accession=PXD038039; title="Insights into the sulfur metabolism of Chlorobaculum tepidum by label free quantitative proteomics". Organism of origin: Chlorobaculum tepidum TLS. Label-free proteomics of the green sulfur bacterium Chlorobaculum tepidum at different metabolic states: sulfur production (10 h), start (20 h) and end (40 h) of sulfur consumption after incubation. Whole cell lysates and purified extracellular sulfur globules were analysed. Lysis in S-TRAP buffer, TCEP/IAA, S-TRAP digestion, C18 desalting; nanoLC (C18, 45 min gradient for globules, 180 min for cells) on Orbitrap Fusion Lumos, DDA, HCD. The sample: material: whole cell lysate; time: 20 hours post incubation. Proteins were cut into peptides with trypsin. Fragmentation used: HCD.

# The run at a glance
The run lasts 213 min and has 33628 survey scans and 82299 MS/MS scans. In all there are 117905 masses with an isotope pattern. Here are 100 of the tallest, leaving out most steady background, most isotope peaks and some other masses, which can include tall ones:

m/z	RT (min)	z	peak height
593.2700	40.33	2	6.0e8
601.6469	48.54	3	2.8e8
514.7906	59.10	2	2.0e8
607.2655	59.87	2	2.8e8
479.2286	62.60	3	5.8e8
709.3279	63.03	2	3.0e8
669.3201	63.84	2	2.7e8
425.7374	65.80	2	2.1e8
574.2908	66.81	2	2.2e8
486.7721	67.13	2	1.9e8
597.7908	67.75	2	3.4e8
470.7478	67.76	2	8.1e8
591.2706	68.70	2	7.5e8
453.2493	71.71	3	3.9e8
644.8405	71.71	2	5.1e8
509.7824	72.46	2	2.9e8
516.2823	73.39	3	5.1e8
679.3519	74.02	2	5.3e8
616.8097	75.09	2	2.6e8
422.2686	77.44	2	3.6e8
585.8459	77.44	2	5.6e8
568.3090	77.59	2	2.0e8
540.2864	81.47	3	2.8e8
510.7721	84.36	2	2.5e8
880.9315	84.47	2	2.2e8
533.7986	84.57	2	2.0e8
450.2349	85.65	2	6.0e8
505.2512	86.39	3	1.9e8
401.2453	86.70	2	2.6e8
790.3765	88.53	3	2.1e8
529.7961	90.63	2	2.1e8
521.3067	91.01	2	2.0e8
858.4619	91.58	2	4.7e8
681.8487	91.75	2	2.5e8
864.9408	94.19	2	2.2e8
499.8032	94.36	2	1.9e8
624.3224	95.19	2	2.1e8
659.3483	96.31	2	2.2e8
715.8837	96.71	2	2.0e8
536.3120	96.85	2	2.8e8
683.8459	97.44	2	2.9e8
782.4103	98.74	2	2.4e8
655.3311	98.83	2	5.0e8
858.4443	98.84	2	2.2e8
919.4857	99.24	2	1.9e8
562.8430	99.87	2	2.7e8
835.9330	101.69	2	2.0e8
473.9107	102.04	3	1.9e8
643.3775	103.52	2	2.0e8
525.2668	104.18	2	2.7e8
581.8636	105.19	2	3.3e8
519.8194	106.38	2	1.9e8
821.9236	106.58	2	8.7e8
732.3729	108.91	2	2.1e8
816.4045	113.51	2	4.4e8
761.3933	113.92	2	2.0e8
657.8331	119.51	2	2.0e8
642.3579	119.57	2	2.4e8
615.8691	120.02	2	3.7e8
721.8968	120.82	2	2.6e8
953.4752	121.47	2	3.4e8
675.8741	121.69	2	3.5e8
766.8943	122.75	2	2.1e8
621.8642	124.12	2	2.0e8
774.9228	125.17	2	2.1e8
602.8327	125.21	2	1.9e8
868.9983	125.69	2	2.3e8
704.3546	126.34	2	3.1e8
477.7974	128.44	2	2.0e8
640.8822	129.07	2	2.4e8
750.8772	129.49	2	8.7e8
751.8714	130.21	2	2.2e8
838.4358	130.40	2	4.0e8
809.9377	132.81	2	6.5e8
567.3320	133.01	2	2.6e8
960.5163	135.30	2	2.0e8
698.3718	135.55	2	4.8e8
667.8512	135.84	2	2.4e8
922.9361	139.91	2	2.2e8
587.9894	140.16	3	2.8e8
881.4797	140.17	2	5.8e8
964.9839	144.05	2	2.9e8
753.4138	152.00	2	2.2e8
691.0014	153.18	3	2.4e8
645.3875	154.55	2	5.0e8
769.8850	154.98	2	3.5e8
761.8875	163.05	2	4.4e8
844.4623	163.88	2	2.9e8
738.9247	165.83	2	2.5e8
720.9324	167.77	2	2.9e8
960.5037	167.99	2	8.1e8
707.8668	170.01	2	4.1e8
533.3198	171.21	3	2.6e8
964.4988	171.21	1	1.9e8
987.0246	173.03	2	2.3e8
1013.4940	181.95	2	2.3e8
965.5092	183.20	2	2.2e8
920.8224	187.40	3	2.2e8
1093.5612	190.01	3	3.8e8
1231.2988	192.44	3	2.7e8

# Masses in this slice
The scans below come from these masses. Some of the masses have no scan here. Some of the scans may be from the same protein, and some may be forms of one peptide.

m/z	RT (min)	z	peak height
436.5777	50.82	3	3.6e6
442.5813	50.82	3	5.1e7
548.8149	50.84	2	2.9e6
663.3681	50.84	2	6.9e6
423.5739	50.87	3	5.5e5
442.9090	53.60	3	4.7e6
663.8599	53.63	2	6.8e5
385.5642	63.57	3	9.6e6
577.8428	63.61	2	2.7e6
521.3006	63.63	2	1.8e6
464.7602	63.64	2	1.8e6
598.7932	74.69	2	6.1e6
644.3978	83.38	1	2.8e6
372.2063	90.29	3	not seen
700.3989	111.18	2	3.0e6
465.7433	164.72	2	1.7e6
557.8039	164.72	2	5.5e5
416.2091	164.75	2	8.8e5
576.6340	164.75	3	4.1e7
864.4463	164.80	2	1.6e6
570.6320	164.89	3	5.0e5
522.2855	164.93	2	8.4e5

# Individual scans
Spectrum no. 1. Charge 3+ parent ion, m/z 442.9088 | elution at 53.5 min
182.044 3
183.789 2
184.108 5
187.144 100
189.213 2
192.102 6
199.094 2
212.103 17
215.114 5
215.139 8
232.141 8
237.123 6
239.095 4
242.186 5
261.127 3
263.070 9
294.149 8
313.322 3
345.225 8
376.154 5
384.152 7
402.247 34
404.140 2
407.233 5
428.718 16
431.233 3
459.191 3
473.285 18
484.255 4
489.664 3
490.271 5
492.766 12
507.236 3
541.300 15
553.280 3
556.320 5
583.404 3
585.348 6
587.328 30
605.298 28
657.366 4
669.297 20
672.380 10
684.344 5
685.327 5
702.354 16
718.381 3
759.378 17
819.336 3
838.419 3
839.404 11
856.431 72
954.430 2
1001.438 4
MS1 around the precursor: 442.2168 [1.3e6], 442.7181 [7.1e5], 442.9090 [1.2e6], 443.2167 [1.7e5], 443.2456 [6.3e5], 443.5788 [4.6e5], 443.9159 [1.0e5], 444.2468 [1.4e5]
Potential peptides: {"GTAIKPGN[Deamidated]NAGLGR": "95%"}
Source protein: Large ribosomal subunit protein bL27 (rpmA, Q8KCB7)
Labelled peaks:
232.141	y2+
345.225	y3+
402.247	y4+
473.285	y5+
587.328	y6+
702.354	y7+
759.378	y8+
856.431	y9+
428.718	y9++
492.766	y10++
215.114	y2-NH3+
685.327	y7-NH3+
839.404	y9-NH3+
484.255	y10-NH3++
212.103	b3-H2O+
242.186	internal IK
384.152	internal PGN[Deamidated]N

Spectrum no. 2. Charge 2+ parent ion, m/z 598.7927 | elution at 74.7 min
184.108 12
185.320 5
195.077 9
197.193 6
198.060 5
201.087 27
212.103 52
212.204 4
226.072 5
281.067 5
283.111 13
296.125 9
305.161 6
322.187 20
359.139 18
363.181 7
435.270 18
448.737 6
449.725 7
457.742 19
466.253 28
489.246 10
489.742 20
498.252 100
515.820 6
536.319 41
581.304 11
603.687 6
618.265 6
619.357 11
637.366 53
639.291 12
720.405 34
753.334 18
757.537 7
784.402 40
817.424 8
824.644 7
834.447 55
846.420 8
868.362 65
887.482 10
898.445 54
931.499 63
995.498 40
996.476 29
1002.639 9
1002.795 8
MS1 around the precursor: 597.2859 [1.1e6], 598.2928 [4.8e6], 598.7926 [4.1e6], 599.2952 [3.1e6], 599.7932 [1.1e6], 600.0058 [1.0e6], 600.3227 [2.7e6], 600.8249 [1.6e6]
Potential peptides: {"SLKDNFEGMR": "90%"}
Source protein: Lipoprotein (CT1658, Q8KBX4)
Labelled peaks:
363.181	y3+
639.291	y5+
753.334	y6+
868.362	y7+
Further peaks fit a co-eluting peptide: AEPNM[Oxidation]TTIFR (2+, m/z 598.29): b2+ 201.087, y2+ 322.187, y3+ 435.270, y4+ 536.319, y5+ 637.366, y6+ 784.402, y7+ 898.445, y8+ 995.498

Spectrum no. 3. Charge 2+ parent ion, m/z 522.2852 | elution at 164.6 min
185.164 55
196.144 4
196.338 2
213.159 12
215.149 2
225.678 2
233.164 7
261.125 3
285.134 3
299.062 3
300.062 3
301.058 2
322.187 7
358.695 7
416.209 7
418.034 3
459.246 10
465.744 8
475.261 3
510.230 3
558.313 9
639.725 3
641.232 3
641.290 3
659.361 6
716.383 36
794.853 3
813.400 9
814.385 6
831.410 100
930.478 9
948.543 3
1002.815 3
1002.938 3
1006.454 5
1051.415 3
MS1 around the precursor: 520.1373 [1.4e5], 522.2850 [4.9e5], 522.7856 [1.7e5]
Potential peptides: {"LVDGTVHFR": "99%"}
Source protein: Large ribosomal subunit protein bL27 (rpmA, Q8KCB7)
Labelled peaks:
322.187	y2+
459.246	y3+
558.313	y4+
659.361	y5+
716.383	y6+
358.695	y6++
831.410	y7+
416.209	y7++
930.478	y8+
465.744	y8++
213.159	b2+
813.400	y7-H2O+
814.385	y7-NH3+
185.164	a2+
285.134	internal HF

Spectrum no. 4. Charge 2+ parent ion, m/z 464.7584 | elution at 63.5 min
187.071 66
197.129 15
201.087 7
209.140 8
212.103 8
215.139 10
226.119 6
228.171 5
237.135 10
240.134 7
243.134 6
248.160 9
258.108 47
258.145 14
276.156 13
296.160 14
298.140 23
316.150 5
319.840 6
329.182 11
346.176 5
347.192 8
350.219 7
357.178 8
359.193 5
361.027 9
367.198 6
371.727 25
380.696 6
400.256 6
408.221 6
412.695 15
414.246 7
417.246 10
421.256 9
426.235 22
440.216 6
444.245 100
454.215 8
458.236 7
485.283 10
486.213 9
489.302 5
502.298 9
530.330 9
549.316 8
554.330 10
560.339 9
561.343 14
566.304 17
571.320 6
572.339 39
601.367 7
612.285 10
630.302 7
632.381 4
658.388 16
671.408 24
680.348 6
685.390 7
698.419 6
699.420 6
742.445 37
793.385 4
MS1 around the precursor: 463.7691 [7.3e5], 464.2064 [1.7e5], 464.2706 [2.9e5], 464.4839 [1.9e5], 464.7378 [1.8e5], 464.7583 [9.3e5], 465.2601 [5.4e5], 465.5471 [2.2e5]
Potential peptides: {"GEAVKPAEK": "99%"}
Source protein: Lipoprotein (CT1658, Q8KBX4)
Labelled peaks:
276.156	y2+
347.192	y3+
444.245	y4+
572.339	y5+
671.408	y6+
742.445	y7+
371.727	y7++
187.071	b2+
258.108	b3+
357.178	b4+
258.145	y2-H2O+
329.182	y3-H2O+
426.235	y4-H2O+
554.330	y5-H2O+
201.087	internal EA
228.171	internal VK
298.140	internal PAE

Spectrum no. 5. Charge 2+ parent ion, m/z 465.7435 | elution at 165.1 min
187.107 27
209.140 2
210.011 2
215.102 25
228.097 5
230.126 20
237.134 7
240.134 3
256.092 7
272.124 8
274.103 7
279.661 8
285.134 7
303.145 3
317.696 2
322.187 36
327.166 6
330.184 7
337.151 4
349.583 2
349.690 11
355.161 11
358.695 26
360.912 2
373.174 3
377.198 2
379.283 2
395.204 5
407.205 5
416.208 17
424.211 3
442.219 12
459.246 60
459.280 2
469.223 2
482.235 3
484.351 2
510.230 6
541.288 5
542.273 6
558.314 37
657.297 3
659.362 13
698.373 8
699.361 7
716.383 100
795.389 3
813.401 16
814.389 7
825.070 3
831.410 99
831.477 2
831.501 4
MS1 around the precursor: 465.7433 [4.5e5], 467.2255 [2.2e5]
Against scan 3, the neutral mass is about 113.08 Da lighter. Shared peaks include that scan's y2+, y3+, y4+, y5+, y6+, y6++, y7+ and y7++.
Potential peptides: {"VDGTVHFR": "99%"}
Source protein: Large ribosomal subunit protein bL27 (rpmA, Q8KCB7)
Labelled peaks:
322.187	y2+
459.246	y3+
558.314	y4+
279.661	y4++
659.362	y5+
330.184	y5++
716.383	y6+
358.695	y6++
831.410	y7+
416.208	y7++
215.102	b2+
272.124	b3+
373.174	b4+
442.219	y3-NH3+
541.288	y4-NH3+
698.373	y6-H2O+
699.361	y6-NH3+
349.690	y6-H2O++
813.401	y7-H2O+
814.389	y7-NH3+
407.205	y7-H2O++
355.161	b4-H2O+
187.107	a2+
209.140	internal VH-CO
237.134	internal VH
256.092	internal DGT-H2O
274.103	internal DGT
285.134	internal HF
395.204	internal GTVH

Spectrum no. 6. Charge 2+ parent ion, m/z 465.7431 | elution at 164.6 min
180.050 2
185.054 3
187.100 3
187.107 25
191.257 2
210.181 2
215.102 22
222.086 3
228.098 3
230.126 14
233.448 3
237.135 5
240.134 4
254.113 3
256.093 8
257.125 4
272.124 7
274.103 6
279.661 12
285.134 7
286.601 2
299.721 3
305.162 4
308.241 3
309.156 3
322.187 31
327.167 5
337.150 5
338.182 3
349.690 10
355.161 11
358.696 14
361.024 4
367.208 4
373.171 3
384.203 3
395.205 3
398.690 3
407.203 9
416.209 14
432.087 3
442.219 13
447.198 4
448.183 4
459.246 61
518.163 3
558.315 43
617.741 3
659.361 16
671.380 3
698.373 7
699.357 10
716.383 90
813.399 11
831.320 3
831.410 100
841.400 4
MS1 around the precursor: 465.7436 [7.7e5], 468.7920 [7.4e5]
The same precursor as scan 5. Shared peaks include that scan's y3+, y4+, y4++, y5+, y6+, y6++, y7+ and y7++.
Potential peptides: {"VDGTVHFR": "99%"}
Source protein: Large ribosomal subunit protein bL27 (rpmA, Q8KCB7)
Labelled peaks:
322.187	y2+
459.246	y3+
558.315	y4+
279.661	y4++
659.361	y5+
716.383	y6+
358.696	y6++
831.410	y7+
416.209	y7++
215.102	b2+
272.124	b3+
373.171	b4+
305.162	y2-NH3+
442.219	y3-NH3+
698.373	y6-H2O+
699.357	y6-NH3+
349.690	y6-H2O++
813.399	y7-H2O+
407.203	y7-H2O++
254.113	b3-H2O+
355.161	b4-H2O+
187.107	a2+
237.135	internal VH
256.093	internal DGT-H2O
274.103	internal DGT
285.134	internal HF
338.182	internal TVH
384.203	internal VHF
395.205	internal GTVH

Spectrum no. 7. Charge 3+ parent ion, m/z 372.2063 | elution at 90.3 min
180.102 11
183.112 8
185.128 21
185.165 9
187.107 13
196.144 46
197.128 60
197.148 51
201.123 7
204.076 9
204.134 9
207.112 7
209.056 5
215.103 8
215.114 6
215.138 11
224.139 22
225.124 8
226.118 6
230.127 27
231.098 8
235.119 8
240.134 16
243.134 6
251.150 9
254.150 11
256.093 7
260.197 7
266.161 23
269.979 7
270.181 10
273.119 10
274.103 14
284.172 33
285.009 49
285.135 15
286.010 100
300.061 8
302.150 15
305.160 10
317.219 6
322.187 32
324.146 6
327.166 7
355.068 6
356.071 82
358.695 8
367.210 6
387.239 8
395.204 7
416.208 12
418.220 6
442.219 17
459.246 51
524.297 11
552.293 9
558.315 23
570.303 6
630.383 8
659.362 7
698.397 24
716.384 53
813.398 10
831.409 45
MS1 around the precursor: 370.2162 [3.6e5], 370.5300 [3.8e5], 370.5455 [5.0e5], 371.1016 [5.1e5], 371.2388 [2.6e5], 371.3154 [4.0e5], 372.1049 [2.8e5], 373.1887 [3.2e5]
Against scan 3, the neutral mass is about 71.04 Da heavier. Recurring here: that scan's y2+, y3+, y4+, y5+, y6+, y6++, y7+ and y7++.
Potential peptides: {"ALVDGTVHFR": "99%"}
Source protein: Large ribosomal subunit protein bL27 (rpmA, Q8KCB7)
Labelled peaks:
322.187	y2+
459.246	y3+
230.127	y3++
558.315	y4+
659.362	y5+
716.384	y6+
358.695	y6++
831.409	y7+
416.208	y7++
185.128	b2+
305.160	y2-NH3+
442.219	y3-NH3+
813.398	y7-H2O+
256.093	internal DGT-H2O
274.103	internal DGT
395.204	internal GTVH

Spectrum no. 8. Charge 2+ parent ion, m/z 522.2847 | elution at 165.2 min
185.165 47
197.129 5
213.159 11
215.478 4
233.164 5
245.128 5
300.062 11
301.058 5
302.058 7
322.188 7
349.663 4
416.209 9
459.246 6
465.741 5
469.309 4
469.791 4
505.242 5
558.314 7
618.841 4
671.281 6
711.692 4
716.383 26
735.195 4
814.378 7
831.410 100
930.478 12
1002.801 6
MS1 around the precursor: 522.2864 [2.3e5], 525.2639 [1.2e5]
The same precursor as scan 3. The peaks in common include that scan's y2+, y3+, y4+, y6+, y7+, y7++, y8+ and y8++.
Potential peptides: {"LVDGTVHFR": "99%"}
Source protein: Large ribosomal subunit protein bL27 (rpmA, Q8KCB7)
Labelled peaks:
322.188	y2+
459.246	y3+
558.314	y4+
716.383	y6+
831.410	y7+
416.209	y7++
930.478	y8+
465.741	y8++
213.159	b2+
814.378	y7-NH3+
185.165	a2+

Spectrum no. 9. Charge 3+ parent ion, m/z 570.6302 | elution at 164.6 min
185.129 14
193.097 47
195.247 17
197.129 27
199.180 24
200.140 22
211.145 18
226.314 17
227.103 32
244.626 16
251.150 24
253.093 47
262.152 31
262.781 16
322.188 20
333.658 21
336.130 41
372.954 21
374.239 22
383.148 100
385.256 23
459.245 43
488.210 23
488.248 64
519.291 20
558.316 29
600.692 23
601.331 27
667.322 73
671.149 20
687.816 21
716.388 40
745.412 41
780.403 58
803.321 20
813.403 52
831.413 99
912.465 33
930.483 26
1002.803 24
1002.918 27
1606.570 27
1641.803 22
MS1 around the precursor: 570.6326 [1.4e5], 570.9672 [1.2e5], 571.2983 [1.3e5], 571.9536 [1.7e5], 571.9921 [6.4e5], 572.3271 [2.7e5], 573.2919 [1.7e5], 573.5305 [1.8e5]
Compared with scan 7, the neutral mass is about 595.27 Da heavier. The peaks in common include scan 7's y2+, y3+, y4+, y6+ and y7+. Shifted by that mass: scan 7's b2+ to 780.403 (b7+ here).
Potential peptides: {"DHT[Dehydrated]IFALVDGTVHFR": "85%", "another sequence or form": "15%"}
Source protein: Large ribosomal subunit protein bL27 (rpmA, Q8KCB7)
Labelled peaks:
322.188	y2+
459.245	y3+
558.316	y4+
716.388	y6+
831.413	y7+
930.483	y8+
253.093	b2+
336.130	b3+
667.322	b6+
780.403	b7+
813.403	y7-H2O+
912.465	y8-H2O+

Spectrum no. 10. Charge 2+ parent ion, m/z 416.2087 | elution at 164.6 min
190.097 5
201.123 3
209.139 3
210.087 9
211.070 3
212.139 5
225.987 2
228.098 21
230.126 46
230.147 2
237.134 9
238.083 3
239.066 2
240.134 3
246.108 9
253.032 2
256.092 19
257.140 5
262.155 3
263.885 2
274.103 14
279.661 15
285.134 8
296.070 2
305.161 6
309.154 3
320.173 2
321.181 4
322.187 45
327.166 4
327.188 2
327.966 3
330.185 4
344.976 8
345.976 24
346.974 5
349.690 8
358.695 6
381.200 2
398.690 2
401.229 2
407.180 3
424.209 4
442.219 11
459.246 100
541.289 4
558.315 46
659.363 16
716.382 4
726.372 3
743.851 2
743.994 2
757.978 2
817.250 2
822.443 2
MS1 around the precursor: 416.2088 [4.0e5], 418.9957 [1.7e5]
Against scan 6, this peptide measures about 99.07 Da lighter. The two peak together, so the shorter may have broken off the longer in the ion source. Recurring here: scan 6's y2+, y3+, y4+, y4++, y5+, y6+ and y6++. Moved by the same mass: scan 6's b4+ to 274.103 (b3+ here).
Potential peptides: {"DGTVHFR": "99%"}
Source protein: Large ribosomal subunit protein bL27 (rpmA, Q8KCB7)
Labelled peaks:
322.187	y2+
459.246	y3+
558.315	y4+
279.661	y4++
659.363	y5+
330.185	y5++
716.382	y6+
358.695	y6++
274.103	b3+
305.161	y2-NH3+
442.219	y3-NH3+
541.289	y4-NH3+
321.181	y5-H2O++
349.690	y6-H2O++
256.092	b3-H2O+
246.108	a3+
201.123	internal TV
209.139	internal VH-CO
237.134	internal VH
257.140	internal HF-CO
285.134	internal HF

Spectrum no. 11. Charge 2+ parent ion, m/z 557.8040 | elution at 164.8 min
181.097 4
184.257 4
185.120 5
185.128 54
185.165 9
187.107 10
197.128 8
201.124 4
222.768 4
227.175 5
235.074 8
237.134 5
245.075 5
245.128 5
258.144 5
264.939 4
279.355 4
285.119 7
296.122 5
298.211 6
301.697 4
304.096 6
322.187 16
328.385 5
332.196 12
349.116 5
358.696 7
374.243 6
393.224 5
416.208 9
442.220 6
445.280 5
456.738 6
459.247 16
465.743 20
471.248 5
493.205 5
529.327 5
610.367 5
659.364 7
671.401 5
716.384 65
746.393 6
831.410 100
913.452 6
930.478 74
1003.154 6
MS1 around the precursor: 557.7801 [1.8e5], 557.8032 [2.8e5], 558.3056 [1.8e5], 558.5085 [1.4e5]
The same neutral mass as scan 7, in a different charge state, but 75 min later. Shared peaks include scan 7's b2+, y2+, y3+, y5+, y6+, y6++, y7+ and y7++.
Potential peptides: {"ALVDGTVHFR": "99%"}
Source protein: Large ribosomal subunit protein bL27 (rpmA, Q8KCB7)
Labelled peaks:
322.187	y2+
459.247	y3+
659.364	y5+
716.384	y6+
358.696	y6++
831.410	y7+
416.208	y7++
930.478	y8+
465.743	y8++
185.128	b2+
442.220	y3-NH3+
913.452	y8-NH3+
456.738	y8-H2O++
201.124	internal TV
237.134	internal VH
258.144	internal GTV

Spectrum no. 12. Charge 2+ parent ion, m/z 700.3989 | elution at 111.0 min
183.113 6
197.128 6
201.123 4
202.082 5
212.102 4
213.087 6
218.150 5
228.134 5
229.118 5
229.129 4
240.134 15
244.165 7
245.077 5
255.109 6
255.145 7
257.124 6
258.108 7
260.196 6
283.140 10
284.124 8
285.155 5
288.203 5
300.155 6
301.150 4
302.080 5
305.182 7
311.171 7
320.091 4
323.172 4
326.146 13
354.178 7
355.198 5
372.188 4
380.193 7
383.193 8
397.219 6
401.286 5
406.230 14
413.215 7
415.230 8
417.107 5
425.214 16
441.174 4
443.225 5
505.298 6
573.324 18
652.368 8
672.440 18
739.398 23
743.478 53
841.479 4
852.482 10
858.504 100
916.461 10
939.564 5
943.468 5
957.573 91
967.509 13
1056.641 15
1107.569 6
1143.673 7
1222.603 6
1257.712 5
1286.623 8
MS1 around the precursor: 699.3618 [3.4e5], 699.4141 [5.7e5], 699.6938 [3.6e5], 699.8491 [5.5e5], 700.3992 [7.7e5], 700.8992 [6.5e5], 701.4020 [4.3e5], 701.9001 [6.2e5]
Potential peptides: {"AAGGSVVN[Deamidated]AGTIILR": "99%"}
Source protein: Large ribosomal subunit protein bL27 (rpmA, Q8KCB7)
Labelled peaks:
288.203	y2+
401.286	y3+
672.440	y6+
743.478	y7+
858.504	y8+
957.573	y9+
1056.641	y10+
1143.673	y11+
1257.712	y13+
257.124	b4+
443.225	b6+
841.479	y8-NH3+
939.564	y9-H2O+
326.146	b5-H2O+
425.214	b6-H2O+
229.129	a4+
415.230	a6+
202.082	internal GGS
301.150	internal GGSV

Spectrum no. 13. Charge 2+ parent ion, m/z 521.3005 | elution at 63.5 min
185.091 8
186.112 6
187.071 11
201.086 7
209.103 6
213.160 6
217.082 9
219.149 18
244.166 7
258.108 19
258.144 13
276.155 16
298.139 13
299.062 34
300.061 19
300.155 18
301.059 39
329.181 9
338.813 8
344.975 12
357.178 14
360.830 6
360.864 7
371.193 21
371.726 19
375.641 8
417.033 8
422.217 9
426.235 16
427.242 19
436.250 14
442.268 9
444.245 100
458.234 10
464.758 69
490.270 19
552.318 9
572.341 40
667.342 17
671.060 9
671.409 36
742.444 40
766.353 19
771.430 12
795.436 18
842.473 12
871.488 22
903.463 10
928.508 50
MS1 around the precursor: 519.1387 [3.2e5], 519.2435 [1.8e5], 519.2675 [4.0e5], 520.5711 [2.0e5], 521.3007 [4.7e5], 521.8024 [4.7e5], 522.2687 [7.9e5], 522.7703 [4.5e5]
Against scan 4, the neutral mass is about 113.08 Da heavier. The two peak together, so the shorter may have broken off the longer in the ion source. Recurring here: that scan's y2+, y4+, y5+, y6+, y7+ and y7++. Moved by the same mass: that scan's b2+ to 300.155 (b3+ here), b3+ to 371.193 (b4+ here).
Potential peptides: {"LGEAVKPAEK": "99%"}
Source protein: Lipoprotein (CT1658, Q8KBX4)
Labelled peaks:
276.155	y2+
444.245	y4+
572.341	y5+
671.409	y6+
742.444	y7+
371.726	y7++
871.488	y8+
436.250	y8++
928.508	y9+
464.758	y9++
300.155	b3+
371.193	b4+
258.144	y2-H2O+
329.181	y3-H2O+
426.235	y4-H2O+
427.242	y8-H2O++
187.071	internal GE
201.086	internal EA
258.108	internal GEA
298.139	internal PAE
357.178	internal GEAV

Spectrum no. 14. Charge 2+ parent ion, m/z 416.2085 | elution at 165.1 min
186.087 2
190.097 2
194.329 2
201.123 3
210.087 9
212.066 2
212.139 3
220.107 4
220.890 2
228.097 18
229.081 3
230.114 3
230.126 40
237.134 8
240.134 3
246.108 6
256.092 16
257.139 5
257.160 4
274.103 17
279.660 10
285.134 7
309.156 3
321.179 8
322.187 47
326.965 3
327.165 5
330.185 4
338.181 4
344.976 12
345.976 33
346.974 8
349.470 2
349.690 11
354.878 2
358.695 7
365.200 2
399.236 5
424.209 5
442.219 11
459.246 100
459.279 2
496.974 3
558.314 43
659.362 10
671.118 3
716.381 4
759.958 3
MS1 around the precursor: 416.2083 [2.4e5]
Same precursor as scan 10. Recurring here: scan 10's y2+, y3+, y4+, y4++, y5+, y5++, y6+ and y6++.
Potential peptides: {"DGTVHFR": "99%"}
Source protein: Large ribosomal subunit protein bL27 (rpmA, Q8KCB7)
Labelled peaks:
322.187	y2+
459.246	y3+
558.314	y4+
279.660	y4++
659.362	y5+
330.185	y5++
716.381	y6+
358.695	y6++
274.103	b3+
442.219	y3-NH3+
321.179	y5-H2O++
349.690	y6-H2O++
256.092	b3-H2O+
246.108	a3+
201.123	internal TV
237.134	internal VH
257.139	internal HF-CO
285.134	internal HF
338.181	internal TVH

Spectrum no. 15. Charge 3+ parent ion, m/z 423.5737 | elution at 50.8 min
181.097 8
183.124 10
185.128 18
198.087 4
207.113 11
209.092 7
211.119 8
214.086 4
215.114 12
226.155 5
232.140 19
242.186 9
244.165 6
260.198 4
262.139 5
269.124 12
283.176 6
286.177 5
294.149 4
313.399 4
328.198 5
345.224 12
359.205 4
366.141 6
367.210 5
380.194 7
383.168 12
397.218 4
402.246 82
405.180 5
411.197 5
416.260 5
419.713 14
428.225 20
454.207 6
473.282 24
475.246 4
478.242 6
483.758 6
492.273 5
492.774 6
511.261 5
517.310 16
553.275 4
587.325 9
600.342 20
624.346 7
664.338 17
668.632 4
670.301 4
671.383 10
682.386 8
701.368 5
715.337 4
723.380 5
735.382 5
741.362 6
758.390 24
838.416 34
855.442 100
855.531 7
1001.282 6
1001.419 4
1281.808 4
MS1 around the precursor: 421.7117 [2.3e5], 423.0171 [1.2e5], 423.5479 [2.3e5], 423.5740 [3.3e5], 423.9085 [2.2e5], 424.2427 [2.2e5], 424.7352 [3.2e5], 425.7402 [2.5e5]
Relative to scan 1, the neutral mass is about 58.01 Da lighter. Recurring here: that scan's y2+, y3+, y4+, y5+ and y6+. Shifted by that mass: that scan's y8+ to 701.368 (y7+ here).
Potential peptides: {"TAIKPGNNAGLGR": "99%"}
Source protein: Large ribosomal subunit protein bL27 (rpmA, Q8KCB7)
Labelled peaks:
232.140	y2+
345.224	y3+
402.246	y4+
473.282	y5+
587.325	y6+
701.368	y7+
758.390	y8+
855.442	y9+
428.225	y9++
492.273	y10++
286.177	b3+
682.386	b7+
215.114	y2-NH3+
328.198	y3-NH3+
741.362	y8-NH3+
838.416	y9-NH3+
419.713	y9-NH3++
483.758	y10-NH3++
185.128	internal AI
226.155	internal KP
242.186	internal IK
269.124	internal PGN
283.176	internal KPG
383.168	internal PGNN
397.218	internal KPGN
454.207	internal PGNNA
492.774	y10++ iso1

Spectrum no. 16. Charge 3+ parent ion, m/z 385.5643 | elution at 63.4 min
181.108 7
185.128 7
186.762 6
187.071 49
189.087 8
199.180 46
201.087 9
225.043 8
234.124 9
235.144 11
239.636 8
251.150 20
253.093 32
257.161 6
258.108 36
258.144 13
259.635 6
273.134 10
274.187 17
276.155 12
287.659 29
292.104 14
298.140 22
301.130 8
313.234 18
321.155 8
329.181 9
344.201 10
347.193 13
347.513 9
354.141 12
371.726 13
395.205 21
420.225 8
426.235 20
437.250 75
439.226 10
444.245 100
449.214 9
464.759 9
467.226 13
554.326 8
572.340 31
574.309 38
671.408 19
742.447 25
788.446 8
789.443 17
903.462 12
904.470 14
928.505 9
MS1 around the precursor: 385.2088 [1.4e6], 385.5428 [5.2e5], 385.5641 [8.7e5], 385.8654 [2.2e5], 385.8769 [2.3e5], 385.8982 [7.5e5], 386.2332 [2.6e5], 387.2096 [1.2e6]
Against scan 13, this peptide measures about 113.08 Da heavier. Shared peaks include scan 13's y2+, y4+, y5+, y6+, y7+, y7++, y9+ and y9++.
Potential peptides: {"LLGEAVKPAEK": "99%"}
Source protein: Lipoprotein (CT1658, Q8KBX4)
Labelled peaks:
276.155	y2+
347.193	y3+
444.245	y4+
572.340	y5+
671.408	y6+
742.447	y7+
371.726	y7++
928.505	y9+
464.759	y9++
258.144	y2-H2O+
329.181	y3-H2O+
426.235	y4-H2O+
554.326	y5-H2O+
199.180	a2+
258.108	internal GEA
298.140	internal PAE
Further peaks fit a co-eluting peptide: IHDTLHYVR (3+, m/z 385.21): b2+ 251.150, y2+ 274.187, y3+ 437.250, b4+ 467.226, y4+ 574.309, y6+ 788.446, y7+ 903.462

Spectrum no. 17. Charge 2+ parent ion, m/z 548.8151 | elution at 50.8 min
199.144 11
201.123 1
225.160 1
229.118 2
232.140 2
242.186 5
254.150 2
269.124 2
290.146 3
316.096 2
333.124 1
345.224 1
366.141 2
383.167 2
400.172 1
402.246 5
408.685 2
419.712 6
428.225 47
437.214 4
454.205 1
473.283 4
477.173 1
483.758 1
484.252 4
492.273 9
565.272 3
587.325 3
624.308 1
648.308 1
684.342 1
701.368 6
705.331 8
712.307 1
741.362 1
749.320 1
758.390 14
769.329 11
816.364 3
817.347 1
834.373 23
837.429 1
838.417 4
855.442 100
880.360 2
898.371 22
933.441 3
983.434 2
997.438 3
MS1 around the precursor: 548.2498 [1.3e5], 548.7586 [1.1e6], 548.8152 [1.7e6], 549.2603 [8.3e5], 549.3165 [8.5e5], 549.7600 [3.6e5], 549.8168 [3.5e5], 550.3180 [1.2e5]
Compared with scan 15, the neutral mass is about 172.08 Da lighter. The two peak together, so the shorter may have broken off the longer in the ion source. Shared peaks include scan 15's y4+, y5+, y6+, y7+, y8+, y9+, y9++ and y10++.
Potential peptides: {"IKPGNNAGLGR": "99%"}
Source protein: Large ribosomal subunit protein bL27 (rpmA, Q8KCB7)
Labelled peaks:
232.140	y2+
345.224	y3+
402.246	y4+
473.283	y5+
587.325	y6+
701.368	y7+
758.390	y8+
855.442	y9+
428.225	y9++
492.273	y10++
242.186	b2+
684.342	y7-NH3+
741.362	y8-NH3+
838.417	y9-NH3+
419.712	y9-NH3++
483.758	y10-NH3++
225.160	b2-NH3+
269.124	internal PGN
383.167	internal PGNN
454.205	internal PGNNA

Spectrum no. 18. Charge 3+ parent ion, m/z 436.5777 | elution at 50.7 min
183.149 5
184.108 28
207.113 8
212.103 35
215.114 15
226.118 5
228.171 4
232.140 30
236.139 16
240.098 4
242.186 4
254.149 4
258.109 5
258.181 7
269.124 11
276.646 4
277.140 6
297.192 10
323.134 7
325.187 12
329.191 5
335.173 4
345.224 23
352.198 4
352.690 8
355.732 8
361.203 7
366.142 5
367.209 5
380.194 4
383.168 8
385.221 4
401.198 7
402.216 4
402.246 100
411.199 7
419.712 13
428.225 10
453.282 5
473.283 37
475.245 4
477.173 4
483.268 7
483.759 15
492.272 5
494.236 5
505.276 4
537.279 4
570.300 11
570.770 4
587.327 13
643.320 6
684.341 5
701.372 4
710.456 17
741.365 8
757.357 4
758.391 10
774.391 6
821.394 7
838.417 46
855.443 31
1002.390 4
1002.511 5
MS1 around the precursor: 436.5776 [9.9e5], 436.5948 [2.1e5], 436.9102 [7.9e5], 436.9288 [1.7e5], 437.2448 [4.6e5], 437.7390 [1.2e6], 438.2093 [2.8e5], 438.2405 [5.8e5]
Compared with scan 1, this peptide measures about 18.99 Da lighter. Recurring here: scan 1's y2+, y3+, y4+, y5+ and y6+.
Potential peptides: {"GT[Dehydrated]AIKPGNNAGLGR": "70%", "another sequence or form": "30%"}
Source protein: Large ribosomal subunit protein bL27 (rpmA, Q8KCB7), if the peptide is right
Labelled peaks:
232.140	y2+
345.224	y3+
402.246	y4+
473.283	y5+
587.327	y6+
701.372	y7+
758.391	y8+
855.443	y9+
428.225	y9++
492.272	y10++
212.103	b3+
325.187	b4+
453.282	b5+
361.203	b8++
215.114	y2-NH3+
385.221	y4-NH3+
570.300	y6-NH3+
684.341	y7-NH3+
741.365	y8-NH3+
838.417	y9-NH3+
419.712	y9-NH3++
483.759	y10-NH3++
352.198	b8-H2O++
352.690	b8-NH3++
184.108	a3+
297.192	a4+
242.186	internal IK
269.124	internal PGN
383.168	internal PGNN

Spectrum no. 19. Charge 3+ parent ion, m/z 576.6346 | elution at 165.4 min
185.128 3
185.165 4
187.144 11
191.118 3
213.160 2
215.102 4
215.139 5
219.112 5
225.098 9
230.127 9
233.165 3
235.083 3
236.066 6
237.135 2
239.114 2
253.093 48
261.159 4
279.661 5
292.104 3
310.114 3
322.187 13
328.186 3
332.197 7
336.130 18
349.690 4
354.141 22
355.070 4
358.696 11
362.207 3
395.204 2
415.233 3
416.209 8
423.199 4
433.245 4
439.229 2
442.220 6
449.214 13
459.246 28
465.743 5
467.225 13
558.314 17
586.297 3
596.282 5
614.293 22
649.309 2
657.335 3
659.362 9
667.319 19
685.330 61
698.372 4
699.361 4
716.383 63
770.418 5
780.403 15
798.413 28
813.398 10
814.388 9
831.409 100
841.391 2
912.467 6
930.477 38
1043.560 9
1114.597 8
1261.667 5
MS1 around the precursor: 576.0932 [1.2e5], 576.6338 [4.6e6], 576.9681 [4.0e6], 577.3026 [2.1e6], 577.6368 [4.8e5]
Compared with scan 9, this peptide measures about 18.01 Da heavier. Recurring here: scan 9's b2+, y2+, y3+, y4+, y6+, y7+ and y8+. Shifted by that mass: that scan's b3+ to 354.141, b6+ to 685.330, b7+ to 798.413.
Potential peptides: {"DHTIFALVDGTVHFR": "99%"}
Source protein: Large ribosomal subunit protein bL27 (rpmA, Q8KCB7)
Labelled peaks:
322.187	y2+
459.246	y3+
230.127	y3++
558.314	y4+
279.661	y4++
659.362	y5+
716.383	y6+
358.696	y6++
831.409	y7+
416.209	y7++
930.477	y8+
465.743	y8++
1043.560	y9+
1114.597	y10+
1261.667	y11+
253.093	b2+
354.141	b3+
467.225	b4+
614.293	b5+
685.330	b6+
798.413	b7+
442.220	y3-NH3+
698.372	y6-H2O+
699.361	y6-NH3+
349.690	y6-H2O++
813.398	y7-H2O+
814.388	y7-NH3+
912.467	y8-H2O+
235.083	b2-H2O+
336.130	b3-H2O+
449.214	b4-H2O+
596.282	b5-H2O+
667.319	b6-H2O+
780.403	b7-H2O+
225.098	a2+
439.229	a4+
586.297	a5+
657.335	a6+
770.418	a7+
185.128	internal AL
185.165	internal LV-CO
187.144	internal TI-CO
191.118	internal FA-CO
213.160	internal LV
215.102	internal VD
215.139	internal TI
219.112	internal FA
233.165	internal IF-CO
237.135	internal VH
239.114	internal HT
261.159	internal IF
328.186	internal LVD
332.197	internal IFA
362.207	internal TIF
395.204	internal GTVH
433.245	internal TIFA

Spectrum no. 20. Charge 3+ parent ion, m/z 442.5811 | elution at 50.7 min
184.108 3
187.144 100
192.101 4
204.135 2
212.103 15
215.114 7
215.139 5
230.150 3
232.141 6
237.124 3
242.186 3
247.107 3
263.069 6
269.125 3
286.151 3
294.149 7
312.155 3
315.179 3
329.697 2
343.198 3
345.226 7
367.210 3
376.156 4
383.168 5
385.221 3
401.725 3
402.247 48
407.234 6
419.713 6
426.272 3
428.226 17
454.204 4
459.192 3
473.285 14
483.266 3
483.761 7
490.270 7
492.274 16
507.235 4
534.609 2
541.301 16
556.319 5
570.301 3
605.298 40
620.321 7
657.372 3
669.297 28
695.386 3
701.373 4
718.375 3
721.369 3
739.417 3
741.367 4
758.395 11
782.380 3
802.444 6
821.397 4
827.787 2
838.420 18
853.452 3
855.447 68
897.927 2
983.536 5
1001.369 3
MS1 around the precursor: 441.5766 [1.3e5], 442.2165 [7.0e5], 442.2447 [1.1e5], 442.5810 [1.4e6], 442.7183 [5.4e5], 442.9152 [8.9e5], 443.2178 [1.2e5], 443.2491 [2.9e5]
Relative to scan 1, the neutral mass is about 0.98 Da lighter. Shared peaks include scan 1's y2+, y3+, y4+ and y5+. Moved by the same mass, divided by the ion's charge: that scan's y7+ to 701.373, y8+ to 758.395, y9+ to 855.447, y9++ to 428.226, y10++ to 492.274.
Potential peptides: {"GTAIKPGNNAGLGR": "99%"}
Source protein: Large ribosomal subunit protein bL27 (rpmA, Q8KCB7)
Labelled peaks:
232.141	y2+
345.226	y3+
402.247	y4+
473.285	y5+
701.373	y7+
758.395	y8+
855.447	y9+
428.226	y9++
983.536	y10+
492.274	y10++
343.198	b4+
739.417	b8+
853.452	b9+
215.114	y2-NH3+
385.221	y4-NH3+
570.301	y6-NH3+
741.367	y8-NH3+
838.420	y9-NH3+
419.713	y9-NH3++
483.761	y10-NH3++
212.103	b3-H2O+
242.186	internal IK
269.125	internal PGN
383.168	internal PGNN
454.204	internal PGNNA

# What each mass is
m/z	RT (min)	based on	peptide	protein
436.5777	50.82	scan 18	GT[Dehydrated]AIKPGNNAGLGR (uncertain)	rpmA, if the peptide is right
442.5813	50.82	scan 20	GTAIKPGNNAGLGR	rpmA
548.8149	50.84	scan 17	IKPGNNAGLGR	rpmA
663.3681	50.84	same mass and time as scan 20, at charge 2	GTAIKPGNNAGLGR	rpmA
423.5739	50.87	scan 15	TAIKPGNNAGLGR	rpmA
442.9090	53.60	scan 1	GTAIKPGN[Deamidated]NAGLGR	rpmA
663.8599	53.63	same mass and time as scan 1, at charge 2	GTAIKPGN[Deamidated]NAGLGR	rpmA
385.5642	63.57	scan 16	LLGEAVKPAEK	Lipoprotein (Q8KBX4)
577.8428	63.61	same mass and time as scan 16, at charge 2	LLGEAVKPAEK	Lipoprotein (Q8KBX4)
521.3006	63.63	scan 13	LGEAVKPAEK	Lipoprotein (Q8KBX4)
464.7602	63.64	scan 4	GEAVKPAEK	Lipoprotein (Q8KBX4)
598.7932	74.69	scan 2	SLKDNFEGMR	Lipoprotein (Q8KBX4)
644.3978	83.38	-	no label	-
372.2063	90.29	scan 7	ALVDGTVHFR	rpmA
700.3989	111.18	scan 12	AAGGSVVN[Deamidated]AGTIILR	rpmA
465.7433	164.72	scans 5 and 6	VDGTVHFR	rpmA
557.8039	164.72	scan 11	ALVDGTVHFR	rpmA
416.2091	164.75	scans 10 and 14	DGTVHFR	rpmA
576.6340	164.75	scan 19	DHTIFALVDGTVHFR	rpmA
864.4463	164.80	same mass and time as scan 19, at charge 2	DHTIFALVDGTVHFR	rpmA
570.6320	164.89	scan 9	DHT[Dehydrated]IFALVDGTVHFR	rpmA
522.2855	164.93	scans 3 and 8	LVDGTVHFR	rpmA

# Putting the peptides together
- Scans 1, 3, 5, 6, 7, 8, 9, 10, 11, 12, 14, 15, 17, 19 and 20: 9 peptides of Large ribosomal subunit protein bL27 (rpmA, Q8KCB7). These scans cover residues 25-39 and 42-70 of its 84 residues. Scan 18 may belong here too.
- Scans 2, 4, 13 and 16: 4 peptides of Lipoprotein (CT1658, Q8KBX4). These scans cover residues 60-70 and 117-126 of its 183 residues.